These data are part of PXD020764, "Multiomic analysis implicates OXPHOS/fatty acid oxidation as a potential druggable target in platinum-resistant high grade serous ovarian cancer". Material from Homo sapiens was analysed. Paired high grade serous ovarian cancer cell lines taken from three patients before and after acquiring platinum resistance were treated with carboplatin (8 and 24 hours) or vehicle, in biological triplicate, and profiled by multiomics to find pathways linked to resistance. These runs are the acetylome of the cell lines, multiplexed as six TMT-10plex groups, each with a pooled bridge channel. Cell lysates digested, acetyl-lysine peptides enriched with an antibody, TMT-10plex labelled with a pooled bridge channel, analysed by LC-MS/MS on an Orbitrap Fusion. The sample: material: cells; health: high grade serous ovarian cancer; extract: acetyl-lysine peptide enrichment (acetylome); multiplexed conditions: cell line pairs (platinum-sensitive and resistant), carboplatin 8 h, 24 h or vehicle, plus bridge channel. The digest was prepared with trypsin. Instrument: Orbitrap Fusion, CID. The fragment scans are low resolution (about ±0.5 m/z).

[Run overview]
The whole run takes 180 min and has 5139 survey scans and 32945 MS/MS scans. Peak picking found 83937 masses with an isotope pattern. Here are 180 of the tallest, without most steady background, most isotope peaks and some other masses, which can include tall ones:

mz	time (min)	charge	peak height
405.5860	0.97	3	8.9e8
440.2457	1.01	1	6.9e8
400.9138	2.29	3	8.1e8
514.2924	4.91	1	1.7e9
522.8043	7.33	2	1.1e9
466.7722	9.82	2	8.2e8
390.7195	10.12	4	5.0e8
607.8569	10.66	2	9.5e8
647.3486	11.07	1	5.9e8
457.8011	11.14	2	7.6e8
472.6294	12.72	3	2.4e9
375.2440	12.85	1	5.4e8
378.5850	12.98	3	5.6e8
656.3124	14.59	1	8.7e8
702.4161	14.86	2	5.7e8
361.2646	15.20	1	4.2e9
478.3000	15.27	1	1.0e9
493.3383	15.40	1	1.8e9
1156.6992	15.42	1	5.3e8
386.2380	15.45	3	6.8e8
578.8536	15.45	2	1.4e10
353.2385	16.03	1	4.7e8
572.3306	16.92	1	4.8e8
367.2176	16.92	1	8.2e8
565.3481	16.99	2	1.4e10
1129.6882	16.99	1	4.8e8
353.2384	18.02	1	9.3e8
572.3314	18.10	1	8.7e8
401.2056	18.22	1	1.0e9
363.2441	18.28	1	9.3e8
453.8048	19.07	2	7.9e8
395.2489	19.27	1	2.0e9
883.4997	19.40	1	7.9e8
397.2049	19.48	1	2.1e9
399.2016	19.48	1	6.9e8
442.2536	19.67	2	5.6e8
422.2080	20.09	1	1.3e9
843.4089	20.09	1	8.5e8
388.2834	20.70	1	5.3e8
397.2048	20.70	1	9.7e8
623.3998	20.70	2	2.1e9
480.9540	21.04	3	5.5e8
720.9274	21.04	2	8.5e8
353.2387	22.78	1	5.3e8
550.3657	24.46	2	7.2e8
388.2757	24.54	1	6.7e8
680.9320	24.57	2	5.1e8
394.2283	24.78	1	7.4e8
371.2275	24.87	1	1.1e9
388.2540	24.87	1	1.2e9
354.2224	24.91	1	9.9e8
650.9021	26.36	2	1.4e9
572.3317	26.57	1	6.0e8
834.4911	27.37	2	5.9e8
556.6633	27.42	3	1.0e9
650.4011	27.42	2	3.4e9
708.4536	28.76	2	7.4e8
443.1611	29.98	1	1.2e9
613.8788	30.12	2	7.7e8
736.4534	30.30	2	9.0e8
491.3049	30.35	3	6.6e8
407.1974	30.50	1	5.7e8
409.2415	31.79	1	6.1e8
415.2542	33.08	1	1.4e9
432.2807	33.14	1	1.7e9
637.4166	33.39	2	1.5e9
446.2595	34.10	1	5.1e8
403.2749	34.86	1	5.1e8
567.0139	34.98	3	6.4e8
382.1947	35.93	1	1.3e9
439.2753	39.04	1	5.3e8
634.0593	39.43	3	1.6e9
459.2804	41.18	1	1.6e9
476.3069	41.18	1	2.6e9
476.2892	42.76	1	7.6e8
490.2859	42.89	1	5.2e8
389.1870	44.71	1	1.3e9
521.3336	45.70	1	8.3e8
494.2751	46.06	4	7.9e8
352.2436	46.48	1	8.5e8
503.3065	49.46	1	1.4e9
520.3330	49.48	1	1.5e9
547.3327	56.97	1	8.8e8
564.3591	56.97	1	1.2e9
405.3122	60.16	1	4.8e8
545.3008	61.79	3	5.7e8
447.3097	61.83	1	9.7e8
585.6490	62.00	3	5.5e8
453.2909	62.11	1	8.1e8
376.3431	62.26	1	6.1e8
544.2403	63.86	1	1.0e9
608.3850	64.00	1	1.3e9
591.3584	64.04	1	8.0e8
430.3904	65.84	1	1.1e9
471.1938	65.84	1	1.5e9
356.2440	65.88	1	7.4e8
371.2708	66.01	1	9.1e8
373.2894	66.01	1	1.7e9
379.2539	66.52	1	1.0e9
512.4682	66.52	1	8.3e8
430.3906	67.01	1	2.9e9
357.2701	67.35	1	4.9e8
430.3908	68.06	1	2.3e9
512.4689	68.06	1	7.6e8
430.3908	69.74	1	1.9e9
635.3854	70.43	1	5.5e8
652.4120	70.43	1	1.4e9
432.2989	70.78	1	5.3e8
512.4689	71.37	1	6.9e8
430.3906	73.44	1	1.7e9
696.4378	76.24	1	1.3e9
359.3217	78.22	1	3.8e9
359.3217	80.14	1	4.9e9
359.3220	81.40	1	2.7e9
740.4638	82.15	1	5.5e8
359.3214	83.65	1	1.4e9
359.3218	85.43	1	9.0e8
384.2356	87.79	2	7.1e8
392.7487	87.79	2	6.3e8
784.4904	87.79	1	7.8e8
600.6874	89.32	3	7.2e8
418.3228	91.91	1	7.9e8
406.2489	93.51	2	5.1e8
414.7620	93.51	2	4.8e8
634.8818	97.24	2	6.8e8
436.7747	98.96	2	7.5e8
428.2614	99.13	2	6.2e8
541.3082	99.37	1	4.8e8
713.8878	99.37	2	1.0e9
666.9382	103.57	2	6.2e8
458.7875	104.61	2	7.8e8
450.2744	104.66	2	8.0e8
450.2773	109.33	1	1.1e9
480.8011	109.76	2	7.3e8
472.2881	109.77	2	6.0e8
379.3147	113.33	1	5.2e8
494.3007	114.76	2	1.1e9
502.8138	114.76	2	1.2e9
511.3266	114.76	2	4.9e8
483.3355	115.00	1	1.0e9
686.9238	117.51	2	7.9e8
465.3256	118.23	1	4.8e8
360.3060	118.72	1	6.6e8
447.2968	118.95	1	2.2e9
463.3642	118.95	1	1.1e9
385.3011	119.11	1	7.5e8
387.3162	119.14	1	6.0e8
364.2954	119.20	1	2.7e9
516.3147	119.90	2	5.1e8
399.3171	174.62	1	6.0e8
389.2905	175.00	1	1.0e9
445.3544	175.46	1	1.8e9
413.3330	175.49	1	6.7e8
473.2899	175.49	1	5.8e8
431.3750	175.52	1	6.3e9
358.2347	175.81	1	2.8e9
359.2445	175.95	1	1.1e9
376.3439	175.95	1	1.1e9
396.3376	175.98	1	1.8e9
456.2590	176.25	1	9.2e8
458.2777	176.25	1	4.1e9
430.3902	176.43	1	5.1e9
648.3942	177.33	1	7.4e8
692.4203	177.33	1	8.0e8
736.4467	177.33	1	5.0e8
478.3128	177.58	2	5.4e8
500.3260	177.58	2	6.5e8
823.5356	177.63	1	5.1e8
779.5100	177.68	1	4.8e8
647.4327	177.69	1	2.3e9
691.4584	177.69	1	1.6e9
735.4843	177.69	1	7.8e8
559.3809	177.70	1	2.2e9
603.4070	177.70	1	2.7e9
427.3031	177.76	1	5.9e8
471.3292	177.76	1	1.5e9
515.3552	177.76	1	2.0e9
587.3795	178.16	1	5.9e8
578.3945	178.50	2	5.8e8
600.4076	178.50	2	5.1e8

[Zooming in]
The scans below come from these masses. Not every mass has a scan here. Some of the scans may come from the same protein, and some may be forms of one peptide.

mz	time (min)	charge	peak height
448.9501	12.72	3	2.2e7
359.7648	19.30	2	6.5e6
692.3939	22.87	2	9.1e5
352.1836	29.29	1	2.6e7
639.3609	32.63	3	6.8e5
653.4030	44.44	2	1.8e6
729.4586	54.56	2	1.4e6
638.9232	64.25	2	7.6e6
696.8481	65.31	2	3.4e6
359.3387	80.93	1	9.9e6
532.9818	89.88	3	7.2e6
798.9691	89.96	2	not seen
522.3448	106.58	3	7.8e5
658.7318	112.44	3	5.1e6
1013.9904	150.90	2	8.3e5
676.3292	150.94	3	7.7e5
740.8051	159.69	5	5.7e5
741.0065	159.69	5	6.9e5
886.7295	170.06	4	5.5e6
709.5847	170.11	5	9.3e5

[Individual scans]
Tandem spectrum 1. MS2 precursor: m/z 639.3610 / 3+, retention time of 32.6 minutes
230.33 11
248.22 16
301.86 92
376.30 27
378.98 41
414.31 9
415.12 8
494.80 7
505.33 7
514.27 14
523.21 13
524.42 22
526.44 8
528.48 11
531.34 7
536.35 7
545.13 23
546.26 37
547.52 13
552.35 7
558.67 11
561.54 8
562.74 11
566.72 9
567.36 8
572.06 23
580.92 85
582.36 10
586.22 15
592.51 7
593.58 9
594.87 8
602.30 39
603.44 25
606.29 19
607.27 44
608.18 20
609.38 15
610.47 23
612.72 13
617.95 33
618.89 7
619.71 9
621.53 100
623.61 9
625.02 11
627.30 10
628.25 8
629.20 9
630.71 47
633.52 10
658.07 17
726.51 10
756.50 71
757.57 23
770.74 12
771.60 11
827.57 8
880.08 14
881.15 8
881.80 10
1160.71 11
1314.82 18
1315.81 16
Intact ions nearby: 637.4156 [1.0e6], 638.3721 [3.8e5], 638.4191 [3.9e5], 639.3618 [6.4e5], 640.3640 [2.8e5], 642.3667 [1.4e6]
ID: (tmt)-RTDPEC(cam)TAPIK(ac)K(tmt)
Confidence: 0.99
Competing matches: none
Protein: Cap-specific mRNA (nucleoside-2'-O-)-methyltransferase 1 (CMTR1, Q8N1G2)
Fragment ions: 376.30: y1 | 546.26: y2 | 756.50: y4 | 378.98: y4(2+) | 827.57: y5 | 414.31: y5(2+) | 1314.82: y9 | 658.07: y9(2+) | 602.30: b3 | 301.86: b3(2+) | 494.80: b6(2+) | 580.92: b8(2+) | 629.20: b9(2+) | 545.13: y7(2+) or b7(2+) | 633.52: p-H2O(3+) | 757.57: y4 13C | 1315.81: y9 13C

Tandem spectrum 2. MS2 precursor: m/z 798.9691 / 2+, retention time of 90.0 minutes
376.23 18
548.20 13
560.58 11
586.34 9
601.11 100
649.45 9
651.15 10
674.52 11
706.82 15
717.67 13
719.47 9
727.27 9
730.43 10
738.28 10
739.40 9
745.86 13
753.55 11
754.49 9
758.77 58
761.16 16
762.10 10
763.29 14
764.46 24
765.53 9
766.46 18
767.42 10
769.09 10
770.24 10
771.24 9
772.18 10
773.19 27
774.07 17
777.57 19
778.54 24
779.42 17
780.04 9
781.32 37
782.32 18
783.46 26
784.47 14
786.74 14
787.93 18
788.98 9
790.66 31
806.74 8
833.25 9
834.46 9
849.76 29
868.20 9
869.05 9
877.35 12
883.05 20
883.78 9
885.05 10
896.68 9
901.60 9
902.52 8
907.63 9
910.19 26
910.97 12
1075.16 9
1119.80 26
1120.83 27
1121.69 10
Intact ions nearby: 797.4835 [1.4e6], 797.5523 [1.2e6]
ID: (tmt)-HNLGIFYFK(tmt)
Confidence: 0.90
Competing matches: none
Protein: CCR4-NOT transcription complex subunit 10 (CNOT10, Q9H9A5)
Fragment ions: 376.23: y1 | 764.46: b5 | 765.53: b5 13C

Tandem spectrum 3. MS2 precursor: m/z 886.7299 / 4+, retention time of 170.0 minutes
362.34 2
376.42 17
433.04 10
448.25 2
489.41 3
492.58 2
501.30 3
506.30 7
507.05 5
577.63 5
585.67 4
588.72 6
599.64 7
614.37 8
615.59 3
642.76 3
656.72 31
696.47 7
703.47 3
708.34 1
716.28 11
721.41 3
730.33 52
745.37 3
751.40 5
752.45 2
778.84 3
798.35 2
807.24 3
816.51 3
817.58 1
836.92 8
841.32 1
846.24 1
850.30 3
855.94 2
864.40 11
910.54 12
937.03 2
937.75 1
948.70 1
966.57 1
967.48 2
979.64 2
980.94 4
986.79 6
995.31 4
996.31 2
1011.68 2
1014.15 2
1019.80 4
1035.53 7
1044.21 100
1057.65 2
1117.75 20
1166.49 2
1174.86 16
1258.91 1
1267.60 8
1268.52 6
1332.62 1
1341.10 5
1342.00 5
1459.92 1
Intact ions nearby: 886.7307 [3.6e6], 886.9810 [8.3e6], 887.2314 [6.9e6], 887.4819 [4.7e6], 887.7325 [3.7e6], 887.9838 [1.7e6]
ID: (tmt)-EAALHIFWNFPGIFGNQQQHYLDVIK(tmt)
Confidence: 0.99
Competing matches: none
Protein: Importin-5 (IPO5, O00410)
Fragment ions: 489.41: y2 | 703.47: y4 | 816.51: y5 | 979.64: y6 | 995.31: y15(2+) | 501.30: b3 | 614.37: b4 | 751.40: b5 | 864.40: b6 | 433.04: b6(2+) | 1011.68: b7 | 506.30: b7(2+) | 656.72: b9(2+) | 730.33: b10(2+) | 376.42: y1 or b5(2+) | 752.45: b5 13C | 817.58: y5 13C

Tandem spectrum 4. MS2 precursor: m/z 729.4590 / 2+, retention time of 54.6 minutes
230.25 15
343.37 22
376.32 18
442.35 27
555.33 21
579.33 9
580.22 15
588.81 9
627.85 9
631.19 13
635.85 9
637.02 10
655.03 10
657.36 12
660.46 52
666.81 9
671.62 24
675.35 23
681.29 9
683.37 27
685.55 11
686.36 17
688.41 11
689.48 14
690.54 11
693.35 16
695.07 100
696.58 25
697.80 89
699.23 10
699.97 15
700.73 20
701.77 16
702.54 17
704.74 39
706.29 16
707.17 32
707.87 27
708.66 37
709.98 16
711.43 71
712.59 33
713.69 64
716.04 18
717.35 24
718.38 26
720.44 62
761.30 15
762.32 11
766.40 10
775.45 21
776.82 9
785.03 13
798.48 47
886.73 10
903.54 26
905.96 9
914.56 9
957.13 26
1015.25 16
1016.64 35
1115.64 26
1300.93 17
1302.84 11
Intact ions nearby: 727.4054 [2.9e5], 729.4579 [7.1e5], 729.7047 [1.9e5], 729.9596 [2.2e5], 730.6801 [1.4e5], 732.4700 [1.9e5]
ID: (tmt)-LVIQDK(ac)NK(tmt)
Confidence: 0.99
Competing matches: none
Protein: Large ribosomal subunit protein uL18 (RPL5, P46777)
Fragment ions: 376.32: y1 | 660.46: y3 | 775.45: y4 | 903.54: y5 | 1016.64: y6 | 1115.64: y7 | 343.37: b1 | 442.35: b2 | 555.33: b3 | 683.37: b4 | 798.48: b5 | 720.44: p-H2O(2+)

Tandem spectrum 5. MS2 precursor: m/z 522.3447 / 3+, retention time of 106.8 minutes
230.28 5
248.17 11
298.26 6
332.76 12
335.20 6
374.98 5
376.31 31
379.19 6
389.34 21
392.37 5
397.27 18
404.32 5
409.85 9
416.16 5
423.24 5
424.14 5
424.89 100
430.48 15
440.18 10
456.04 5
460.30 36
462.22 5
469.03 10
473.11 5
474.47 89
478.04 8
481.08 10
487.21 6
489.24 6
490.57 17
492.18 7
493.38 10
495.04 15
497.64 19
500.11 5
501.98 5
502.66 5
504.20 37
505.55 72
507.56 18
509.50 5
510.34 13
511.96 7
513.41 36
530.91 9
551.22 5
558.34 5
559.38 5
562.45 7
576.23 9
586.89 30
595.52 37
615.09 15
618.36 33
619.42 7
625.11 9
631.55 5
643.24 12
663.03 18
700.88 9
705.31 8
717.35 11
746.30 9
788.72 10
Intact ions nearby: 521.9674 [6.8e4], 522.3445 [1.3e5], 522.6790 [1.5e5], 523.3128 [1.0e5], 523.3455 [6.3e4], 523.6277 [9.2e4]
ID: (tmt)-ALHLLAVLEK(tmt)
Confidence: 0.99
Competing matches: none
Protein: CCR4-NOT transcription complex subunit 10 (CNOT10, Q9H9A5)
Fragment ions: 376.31: y1 | 505.55: y2 | 618.36: y3 | 717.35: y4 | 788.72: y5 | 332.76: b4(2+) | 389.34: b5(2+) | 424.89: b6(2+) | 474.47: b7(2+) | 530.91: b8(2+) | 595.52: b9(2+) | 619.42: y3 13C

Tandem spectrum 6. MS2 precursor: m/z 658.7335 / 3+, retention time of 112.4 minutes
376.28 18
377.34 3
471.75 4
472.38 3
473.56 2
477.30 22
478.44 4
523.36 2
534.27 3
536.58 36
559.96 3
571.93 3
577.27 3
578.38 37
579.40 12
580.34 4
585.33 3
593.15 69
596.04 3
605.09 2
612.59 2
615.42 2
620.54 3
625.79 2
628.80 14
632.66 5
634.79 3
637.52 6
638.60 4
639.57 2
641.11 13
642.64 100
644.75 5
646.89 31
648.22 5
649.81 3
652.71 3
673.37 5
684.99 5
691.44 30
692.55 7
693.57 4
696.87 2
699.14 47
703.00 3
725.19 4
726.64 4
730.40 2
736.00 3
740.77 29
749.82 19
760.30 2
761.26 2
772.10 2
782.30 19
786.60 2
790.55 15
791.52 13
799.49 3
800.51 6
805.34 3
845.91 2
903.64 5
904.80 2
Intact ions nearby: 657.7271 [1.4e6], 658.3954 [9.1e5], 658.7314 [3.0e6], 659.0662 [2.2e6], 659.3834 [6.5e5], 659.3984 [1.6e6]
ID: (tmt)-WLLYHELVLTTK(tmt)
Confidence: 0.99
Competing matches: none
Protein: Pre-mRNA-splicing factor ATP-dependent RNA helicase DHX16 (DHX16, O60231)
Fragment ions: 376.28: y1 | 477.30: y2 | 578.38: y3 | 691.44: y4 | 790.55: y5 | 903.64: y6 | 585.33: y8(2+) | 536.58: b6(2+) | 593.15: b7(2+) | 642.64: b8(2+) | 699.14: b9(2+) | 749.82: b10(2+) | 377.34: y1 13C | 478.44: y2 13C | 579.40: y3 13C | 692.55: y4 13C | 904.80: y6 13C

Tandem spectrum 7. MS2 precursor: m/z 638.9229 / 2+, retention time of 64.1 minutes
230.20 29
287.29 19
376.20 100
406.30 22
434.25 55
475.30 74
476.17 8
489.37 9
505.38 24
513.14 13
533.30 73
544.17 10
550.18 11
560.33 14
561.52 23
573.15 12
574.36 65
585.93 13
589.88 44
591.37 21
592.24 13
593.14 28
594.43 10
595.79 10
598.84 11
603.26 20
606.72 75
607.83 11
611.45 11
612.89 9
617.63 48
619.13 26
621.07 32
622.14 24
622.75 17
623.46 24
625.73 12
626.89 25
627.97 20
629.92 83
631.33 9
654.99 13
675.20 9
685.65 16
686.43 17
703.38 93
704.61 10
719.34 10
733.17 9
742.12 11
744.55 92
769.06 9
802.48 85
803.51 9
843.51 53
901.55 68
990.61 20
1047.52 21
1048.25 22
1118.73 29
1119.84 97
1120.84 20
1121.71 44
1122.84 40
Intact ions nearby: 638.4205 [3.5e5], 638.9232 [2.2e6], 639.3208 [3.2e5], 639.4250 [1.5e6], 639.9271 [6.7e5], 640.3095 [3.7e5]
ID: (tmt)-GFVK(ac)VVK(tmt)
Confidence: 0.99
Competing matches: none
Protein: Large ribosomal subunit protein uL18 (RPL5, P46777)
Fragment ions: 376.20: y1 | 475.30: y2 | 574.36: y3 | 744.55: y4 | 843.51: y5 | 990.61: y6 | 287.29: b1 | 434.25: b2 | 533.30: b3 | 703.38: b4 | 802.48: b5 | 901.55: b6 | 686.43: b4-NH3 | 406.30: a2 | 505.38: a3 | 629.92: p-H2O(2+) | 476.17: y2 13C | 803.51: b5 13C

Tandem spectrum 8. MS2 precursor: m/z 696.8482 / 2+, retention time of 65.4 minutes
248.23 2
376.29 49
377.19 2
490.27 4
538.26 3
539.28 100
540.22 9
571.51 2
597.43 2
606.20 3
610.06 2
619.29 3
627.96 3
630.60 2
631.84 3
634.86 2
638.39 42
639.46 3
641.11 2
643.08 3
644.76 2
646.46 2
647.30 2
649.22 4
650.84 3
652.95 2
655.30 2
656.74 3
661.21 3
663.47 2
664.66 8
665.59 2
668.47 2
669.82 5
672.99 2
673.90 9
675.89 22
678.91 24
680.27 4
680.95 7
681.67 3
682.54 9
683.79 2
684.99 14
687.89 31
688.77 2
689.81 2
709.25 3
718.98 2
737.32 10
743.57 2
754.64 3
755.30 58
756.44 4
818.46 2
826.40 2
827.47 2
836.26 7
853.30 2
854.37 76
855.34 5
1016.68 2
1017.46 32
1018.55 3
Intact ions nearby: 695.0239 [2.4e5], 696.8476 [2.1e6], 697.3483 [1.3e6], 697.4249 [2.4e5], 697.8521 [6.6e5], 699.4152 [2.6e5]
ID: none found

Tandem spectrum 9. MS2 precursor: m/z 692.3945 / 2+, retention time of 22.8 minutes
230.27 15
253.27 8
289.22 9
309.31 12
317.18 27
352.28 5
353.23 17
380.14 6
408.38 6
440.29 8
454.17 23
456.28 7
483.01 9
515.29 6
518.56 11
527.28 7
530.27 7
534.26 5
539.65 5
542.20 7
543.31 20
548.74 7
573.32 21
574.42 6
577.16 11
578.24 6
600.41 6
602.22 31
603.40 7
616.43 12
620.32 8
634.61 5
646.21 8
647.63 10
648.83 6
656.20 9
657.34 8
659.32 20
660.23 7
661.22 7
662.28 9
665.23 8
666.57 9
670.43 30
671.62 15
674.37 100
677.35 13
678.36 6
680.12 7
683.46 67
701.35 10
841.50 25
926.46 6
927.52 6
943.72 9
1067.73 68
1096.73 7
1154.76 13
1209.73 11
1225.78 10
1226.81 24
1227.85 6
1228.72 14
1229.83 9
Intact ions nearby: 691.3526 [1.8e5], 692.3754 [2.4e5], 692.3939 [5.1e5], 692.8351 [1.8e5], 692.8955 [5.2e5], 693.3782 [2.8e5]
ID: (tmt)-SPEGTPQK(ac)IR
Confidence: 0.99
Competing matches: none
Protein: Zinc finger C3HC-type protein 1 (ZC3HC1, Q86WB0)
Fragment ions: 841.50: y7 | 1067.73: y9 | 534.26: y9(2+) | 317.18: b1 | 543.31: b3 | 600.41: b4 | 701.35: b5 | 926.46: b7 | 1096.73: b8 | 1209.73: b9 | 440.29: y3-H2O | 289.22: a1 | 515.29: a3

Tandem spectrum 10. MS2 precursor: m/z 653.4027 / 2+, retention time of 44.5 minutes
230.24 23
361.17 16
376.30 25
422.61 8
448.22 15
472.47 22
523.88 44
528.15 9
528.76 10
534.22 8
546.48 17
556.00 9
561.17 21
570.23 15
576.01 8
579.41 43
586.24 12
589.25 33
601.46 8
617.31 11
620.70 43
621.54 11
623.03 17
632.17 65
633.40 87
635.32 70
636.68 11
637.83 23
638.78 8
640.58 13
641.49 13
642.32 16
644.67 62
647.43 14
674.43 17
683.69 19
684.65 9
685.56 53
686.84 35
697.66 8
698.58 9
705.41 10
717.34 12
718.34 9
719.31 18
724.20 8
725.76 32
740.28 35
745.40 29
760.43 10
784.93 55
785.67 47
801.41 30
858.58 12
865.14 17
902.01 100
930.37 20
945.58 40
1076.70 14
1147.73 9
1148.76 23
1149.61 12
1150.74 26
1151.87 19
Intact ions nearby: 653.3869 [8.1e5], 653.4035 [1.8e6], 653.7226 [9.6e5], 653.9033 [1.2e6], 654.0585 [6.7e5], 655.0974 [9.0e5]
ID: (tmt)-MSLAQK(ac)K(tmt)
Confidence: 0.99
Competing matches: none
Protein: Large ribosomal subunit protein uL18 (RPL5, P46777)
Fragment ions: 376.30: y1 | 546.48: y2 | 674.43: y3 | 745.40: y4 | 858.58: y5 | 945.58: y6 | 361.17: b1 | 448.22: b2 | 561.17: b3 | 632.17: b4 | 760.43: b5 | 930.37: b6 | 644.67: p-H2O(2+)

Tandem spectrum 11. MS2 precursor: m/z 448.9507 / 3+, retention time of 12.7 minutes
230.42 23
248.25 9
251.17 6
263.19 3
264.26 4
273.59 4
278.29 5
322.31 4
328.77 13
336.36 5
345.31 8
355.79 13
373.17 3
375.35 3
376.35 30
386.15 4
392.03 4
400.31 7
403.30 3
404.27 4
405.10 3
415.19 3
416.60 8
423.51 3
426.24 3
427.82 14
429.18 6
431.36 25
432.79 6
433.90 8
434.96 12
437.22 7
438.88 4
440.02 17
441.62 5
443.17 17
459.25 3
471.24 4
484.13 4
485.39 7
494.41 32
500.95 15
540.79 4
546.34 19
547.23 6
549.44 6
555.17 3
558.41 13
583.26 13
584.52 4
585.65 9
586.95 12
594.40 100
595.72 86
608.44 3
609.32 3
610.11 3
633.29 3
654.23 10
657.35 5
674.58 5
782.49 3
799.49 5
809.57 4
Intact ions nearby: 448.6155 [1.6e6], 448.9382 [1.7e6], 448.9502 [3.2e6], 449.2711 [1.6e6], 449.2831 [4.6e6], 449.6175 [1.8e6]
ID: (tmt)-DRVAQK(ac)K(tmt)
Confidence: 0.99
Competing matches: none
Protein: Large ribosomal subunit protein uL18 (RPL5, P46777)
Fragment ions: 376.35: y1 | 546.34: y2 | 674.58: y3 | 500.95: y6(2+) | 345.31: b1 | 799.49: b5 | 583.26: b3-NH3 | 443.17: p-H2O(3+) | 547.23: y2 13C

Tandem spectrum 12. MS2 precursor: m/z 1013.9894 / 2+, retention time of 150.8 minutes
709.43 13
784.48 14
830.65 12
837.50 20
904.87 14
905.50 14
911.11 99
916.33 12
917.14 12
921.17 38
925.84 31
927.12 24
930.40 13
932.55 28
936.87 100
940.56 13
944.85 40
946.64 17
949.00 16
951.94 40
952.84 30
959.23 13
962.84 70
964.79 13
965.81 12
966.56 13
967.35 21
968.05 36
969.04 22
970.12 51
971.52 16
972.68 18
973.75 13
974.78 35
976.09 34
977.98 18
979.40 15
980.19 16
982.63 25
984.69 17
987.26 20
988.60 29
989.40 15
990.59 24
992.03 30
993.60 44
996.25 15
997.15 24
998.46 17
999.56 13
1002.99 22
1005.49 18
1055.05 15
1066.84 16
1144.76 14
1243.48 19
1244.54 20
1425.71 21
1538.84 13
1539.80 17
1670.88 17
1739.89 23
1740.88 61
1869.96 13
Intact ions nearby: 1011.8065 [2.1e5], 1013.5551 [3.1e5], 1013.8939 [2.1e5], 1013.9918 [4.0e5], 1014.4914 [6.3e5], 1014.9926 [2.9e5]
ID: (tmt)-QMGYQC(cam)FVSFFDLR
Confidence: 0.90
Competing matches: none
Protein: Eukaryotic translation initiation factor 3 subunit I (EIF3I, Q13347)
Fragment ions: 784.48: y6 | 1538.84: y12 | 709.43: b4 | 837.50: b5 | 1243.48: b8 | 1739.89: b12 | 979.40: b6-H2O

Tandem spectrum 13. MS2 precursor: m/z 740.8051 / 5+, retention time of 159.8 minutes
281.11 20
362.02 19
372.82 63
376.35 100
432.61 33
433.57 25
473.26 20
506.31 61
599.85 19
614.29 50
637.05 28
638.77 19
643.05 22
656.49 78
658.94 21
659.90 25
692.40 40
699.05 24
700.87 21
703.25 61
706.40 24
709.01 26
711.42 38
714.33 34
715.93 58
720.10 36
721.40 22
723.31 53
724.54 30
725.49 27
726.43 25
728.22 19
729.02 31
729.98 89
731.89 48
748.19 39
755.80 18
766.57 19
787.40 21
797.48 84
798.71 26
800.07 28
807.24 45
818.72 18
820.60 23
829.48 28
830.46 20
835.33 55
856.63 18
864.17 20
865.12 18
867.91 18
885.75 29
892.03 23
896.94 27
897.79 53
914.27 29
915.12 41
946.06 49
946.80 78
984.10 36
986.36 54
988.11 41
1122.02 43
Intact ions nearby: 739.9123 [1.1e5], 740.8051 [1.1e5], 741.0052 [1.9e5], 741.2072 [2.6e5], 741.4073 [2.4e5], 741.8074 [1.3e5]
Against scan 3, this peptide measures about 156.10 Da heavier. The peaks in common include scan 3's b4, b7(2+), b9(2+) and b10(2+).
ID: (tmt)-EAALHIFWNFPGIFGNQQQHYLDVIK(tmt)R
Confidence: 0.99
Competing matches: none
Protein: Importin-5 (IPO5, O00410)
Fragment ions: 372.82: y4(2+) | 637.05: y8(2+) | 700.87: y9(2+) | 988.11: y14(2+) | 715.93: y16(3+) | 1122.02: y17(2+) | 748.19: y17(3+) | 797.48: y18(3+) | 835.33: y19(3+) | 984.10: y22(3+) | 614.29: b4 | 376.35: b5(2+) | 506.31: b7(2+) | 656.49: b9(2+) | 729.98: b10(2+) | 807.24: b12(2+) | 986.36: b23(3+) | 473.26: a3

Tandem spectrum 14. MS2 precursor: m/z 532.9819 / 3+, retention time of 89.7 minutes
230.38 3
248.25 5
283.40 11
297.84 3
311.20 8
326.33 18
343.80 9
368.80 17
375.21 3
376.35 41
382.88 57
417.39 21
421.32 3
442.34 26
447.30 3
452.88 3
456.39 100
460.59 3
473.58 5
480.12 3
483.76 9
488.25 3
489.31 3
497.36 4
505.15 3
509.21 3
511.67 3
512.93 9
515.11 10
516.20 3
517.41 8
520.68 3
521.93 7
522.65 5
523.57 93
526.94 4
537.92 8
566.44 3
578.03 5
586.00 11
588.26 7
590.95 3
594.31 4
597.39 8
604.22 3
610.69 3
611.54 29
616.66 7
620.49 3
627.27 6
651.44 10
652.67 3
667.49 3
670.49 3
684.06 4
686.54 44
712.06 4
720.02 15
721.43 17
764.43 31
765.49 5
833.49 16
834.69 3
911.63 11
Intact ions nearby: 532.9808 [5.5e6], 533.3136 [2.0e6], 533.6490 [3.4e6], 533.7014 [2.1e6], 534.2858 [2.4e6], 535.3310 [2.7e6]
ID: (tmt)-HNLGIFYFK(tmt)
Confidence: 0.99
Competing matches: none
Protein: CCR4-NOT transcription complex subunit 10 (CNOT10, Q9H9A5)
Fragment ions: 376.35: y1 | 523.57: y2 | 686.54: y3 | 343.80: y3(2+) | 833.49: y4 | 417.39: y4(2+) | 594.31: b3 | 651.44: b4 | 326.33: b4(2+) | 764.43: b5 | 382.88: b5(2+) | 911.63: b6 | 456.39: b6(2+) | 537.92: b7(2+) | 611.54: b8(2+) | 566.44: a3 | 765.49: b5 13C | 834.69: y4 13C

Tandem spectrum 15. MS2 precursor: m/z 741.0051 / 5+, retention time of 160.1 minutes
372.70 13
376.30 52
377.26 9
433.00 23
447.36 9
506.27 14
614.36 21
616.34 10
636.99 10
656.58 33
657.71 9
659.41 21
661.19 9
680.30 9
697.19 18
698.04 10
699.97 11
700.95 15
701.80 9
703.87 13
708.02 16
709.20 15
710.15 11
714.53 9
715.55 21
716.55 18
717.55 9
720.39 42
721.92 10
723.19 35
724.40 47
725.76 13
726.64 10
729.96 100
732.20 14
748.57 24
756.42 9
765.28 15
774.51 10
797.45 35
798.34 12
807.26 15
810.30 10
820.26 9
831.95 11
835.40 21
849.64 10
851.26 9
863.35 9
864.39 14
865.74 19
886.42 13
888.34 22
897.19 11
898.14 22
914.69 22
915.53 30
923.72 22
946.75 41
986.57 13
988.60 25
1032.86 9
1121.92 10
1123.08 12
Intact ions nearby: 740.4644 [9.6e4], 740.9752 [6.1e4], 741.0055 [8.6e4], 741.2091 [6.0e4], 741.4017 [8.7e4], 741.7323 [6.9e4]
ID: (tmt)-EAALHIFWNFPGIFGNQQQHYLDVIK(tmt)R selected as M+1
Confidence: 0.50
Competing matches: (tmt)-EAALHIFWNFPGIFGNQQ(deam)QHYLDVIK(tmt)R, 0.15; (tmt)-EAALHIFWNFPGIFGNQ(deam)QQHYLDVIK(tmt)R, 0.10; (tmt)-EAALHIFWNFPGIFGN(deam)QQQHYLDVIK(tmt)R, 0.05; none of these, 0.20
Protein: Importin-5 (IPO5, O00410)
Fragment ions under the best match: 914.69: y13(2+) | 1121.92: y17(2+) | 797.45: y18(3+) | 614.36: b4 | 376.30: b5(2+) | 864.39: b6 | 433.00: b6(2+) | 506.27: b7(2+) | 656.58: b9(2+) | 729.96: b10(2+)

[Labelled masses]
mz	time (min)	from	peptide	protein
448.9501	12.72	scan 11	(tmt)-DRVAQK(ac)K(tmt)	RPL5
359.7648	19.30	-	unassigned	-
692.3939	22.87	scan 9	(tmt)-SPEGTPQK(ac)IR	ZC3HC1
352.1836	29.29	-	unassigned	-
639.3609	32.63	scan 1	(tmt)-RTDPEC(cam)TAPIK(ac)K(tmt)	CMTR1
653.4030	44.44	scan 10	(tmt)-MSLAQK(ac)K(tmt)	RPL5
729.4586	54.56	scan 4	(tmt)-LVIQDK(ac)NK(tmt)	RPL5
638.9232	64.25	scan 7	(tmt)-GFVK(ac)VVK(tmt)	RPL5
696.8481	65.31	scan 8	unassigned	-
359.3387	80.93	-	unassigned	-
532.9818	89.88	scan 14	(tmt)-HNLGIFYFK(tmt)	CNOT10
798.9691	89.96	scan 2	(tmt)-HNLGIFYFK(tmt)	CNOT10
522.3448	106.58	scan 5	(tmt)-ALHLLAVLEK(tmt)	CNOT10
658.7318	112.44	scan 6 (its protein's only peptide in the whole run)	(tmt)-WLLYHELVLTTK(tmt)	DHX16 (rests on one peptide)
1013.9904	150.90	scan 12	(tmt)-QMGYQC(cam)FVSFFDLR	EIF3I
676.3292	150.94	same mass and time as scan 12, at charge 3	(tmt)-QMGYQC(cam)FVSFFDLR	EIF3I
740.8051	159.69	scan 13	(tmt)-EAALHIFWNFPGIFGNQQQHYLDVIK(tmt)R	IPO5
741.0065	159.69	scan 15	(tmt)-EAALHIFWNFPGIFGNQQQHYLDVIK(tmt)R selected as M+1 (modification uncertain)	IPO5
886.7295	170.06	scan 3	(tmt)-EAALHIFWNFPGIFGNQQQHYLDVIK(tmt)	IPO5
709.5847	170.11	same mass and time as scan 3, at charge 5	(tmt)-EAALHIFWNFPGIFGNQQQHYLDVIK(tmt)	IPO5

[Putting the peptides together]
- Scans 2, 5 and 14: 2 peptides of CCR4-NOT transcription complex subunit 10 (CNOT10, Q9H9A5). These scans cover residues 168-177 and 309-317 of its 744 residues.
- Scans 3, 13 and 15: 2 peptides of Importin-5 (IPO5, O00410). These scans cover residues 149-175 of its 1097 residues.
- Scans 4, 7, 10 and 11: 4 peptides of Large ribosomal subunit protein uL18 (RPL5, P46777). These scans cover residues 2-8, 36-43 and 271-284 of its 297 residues.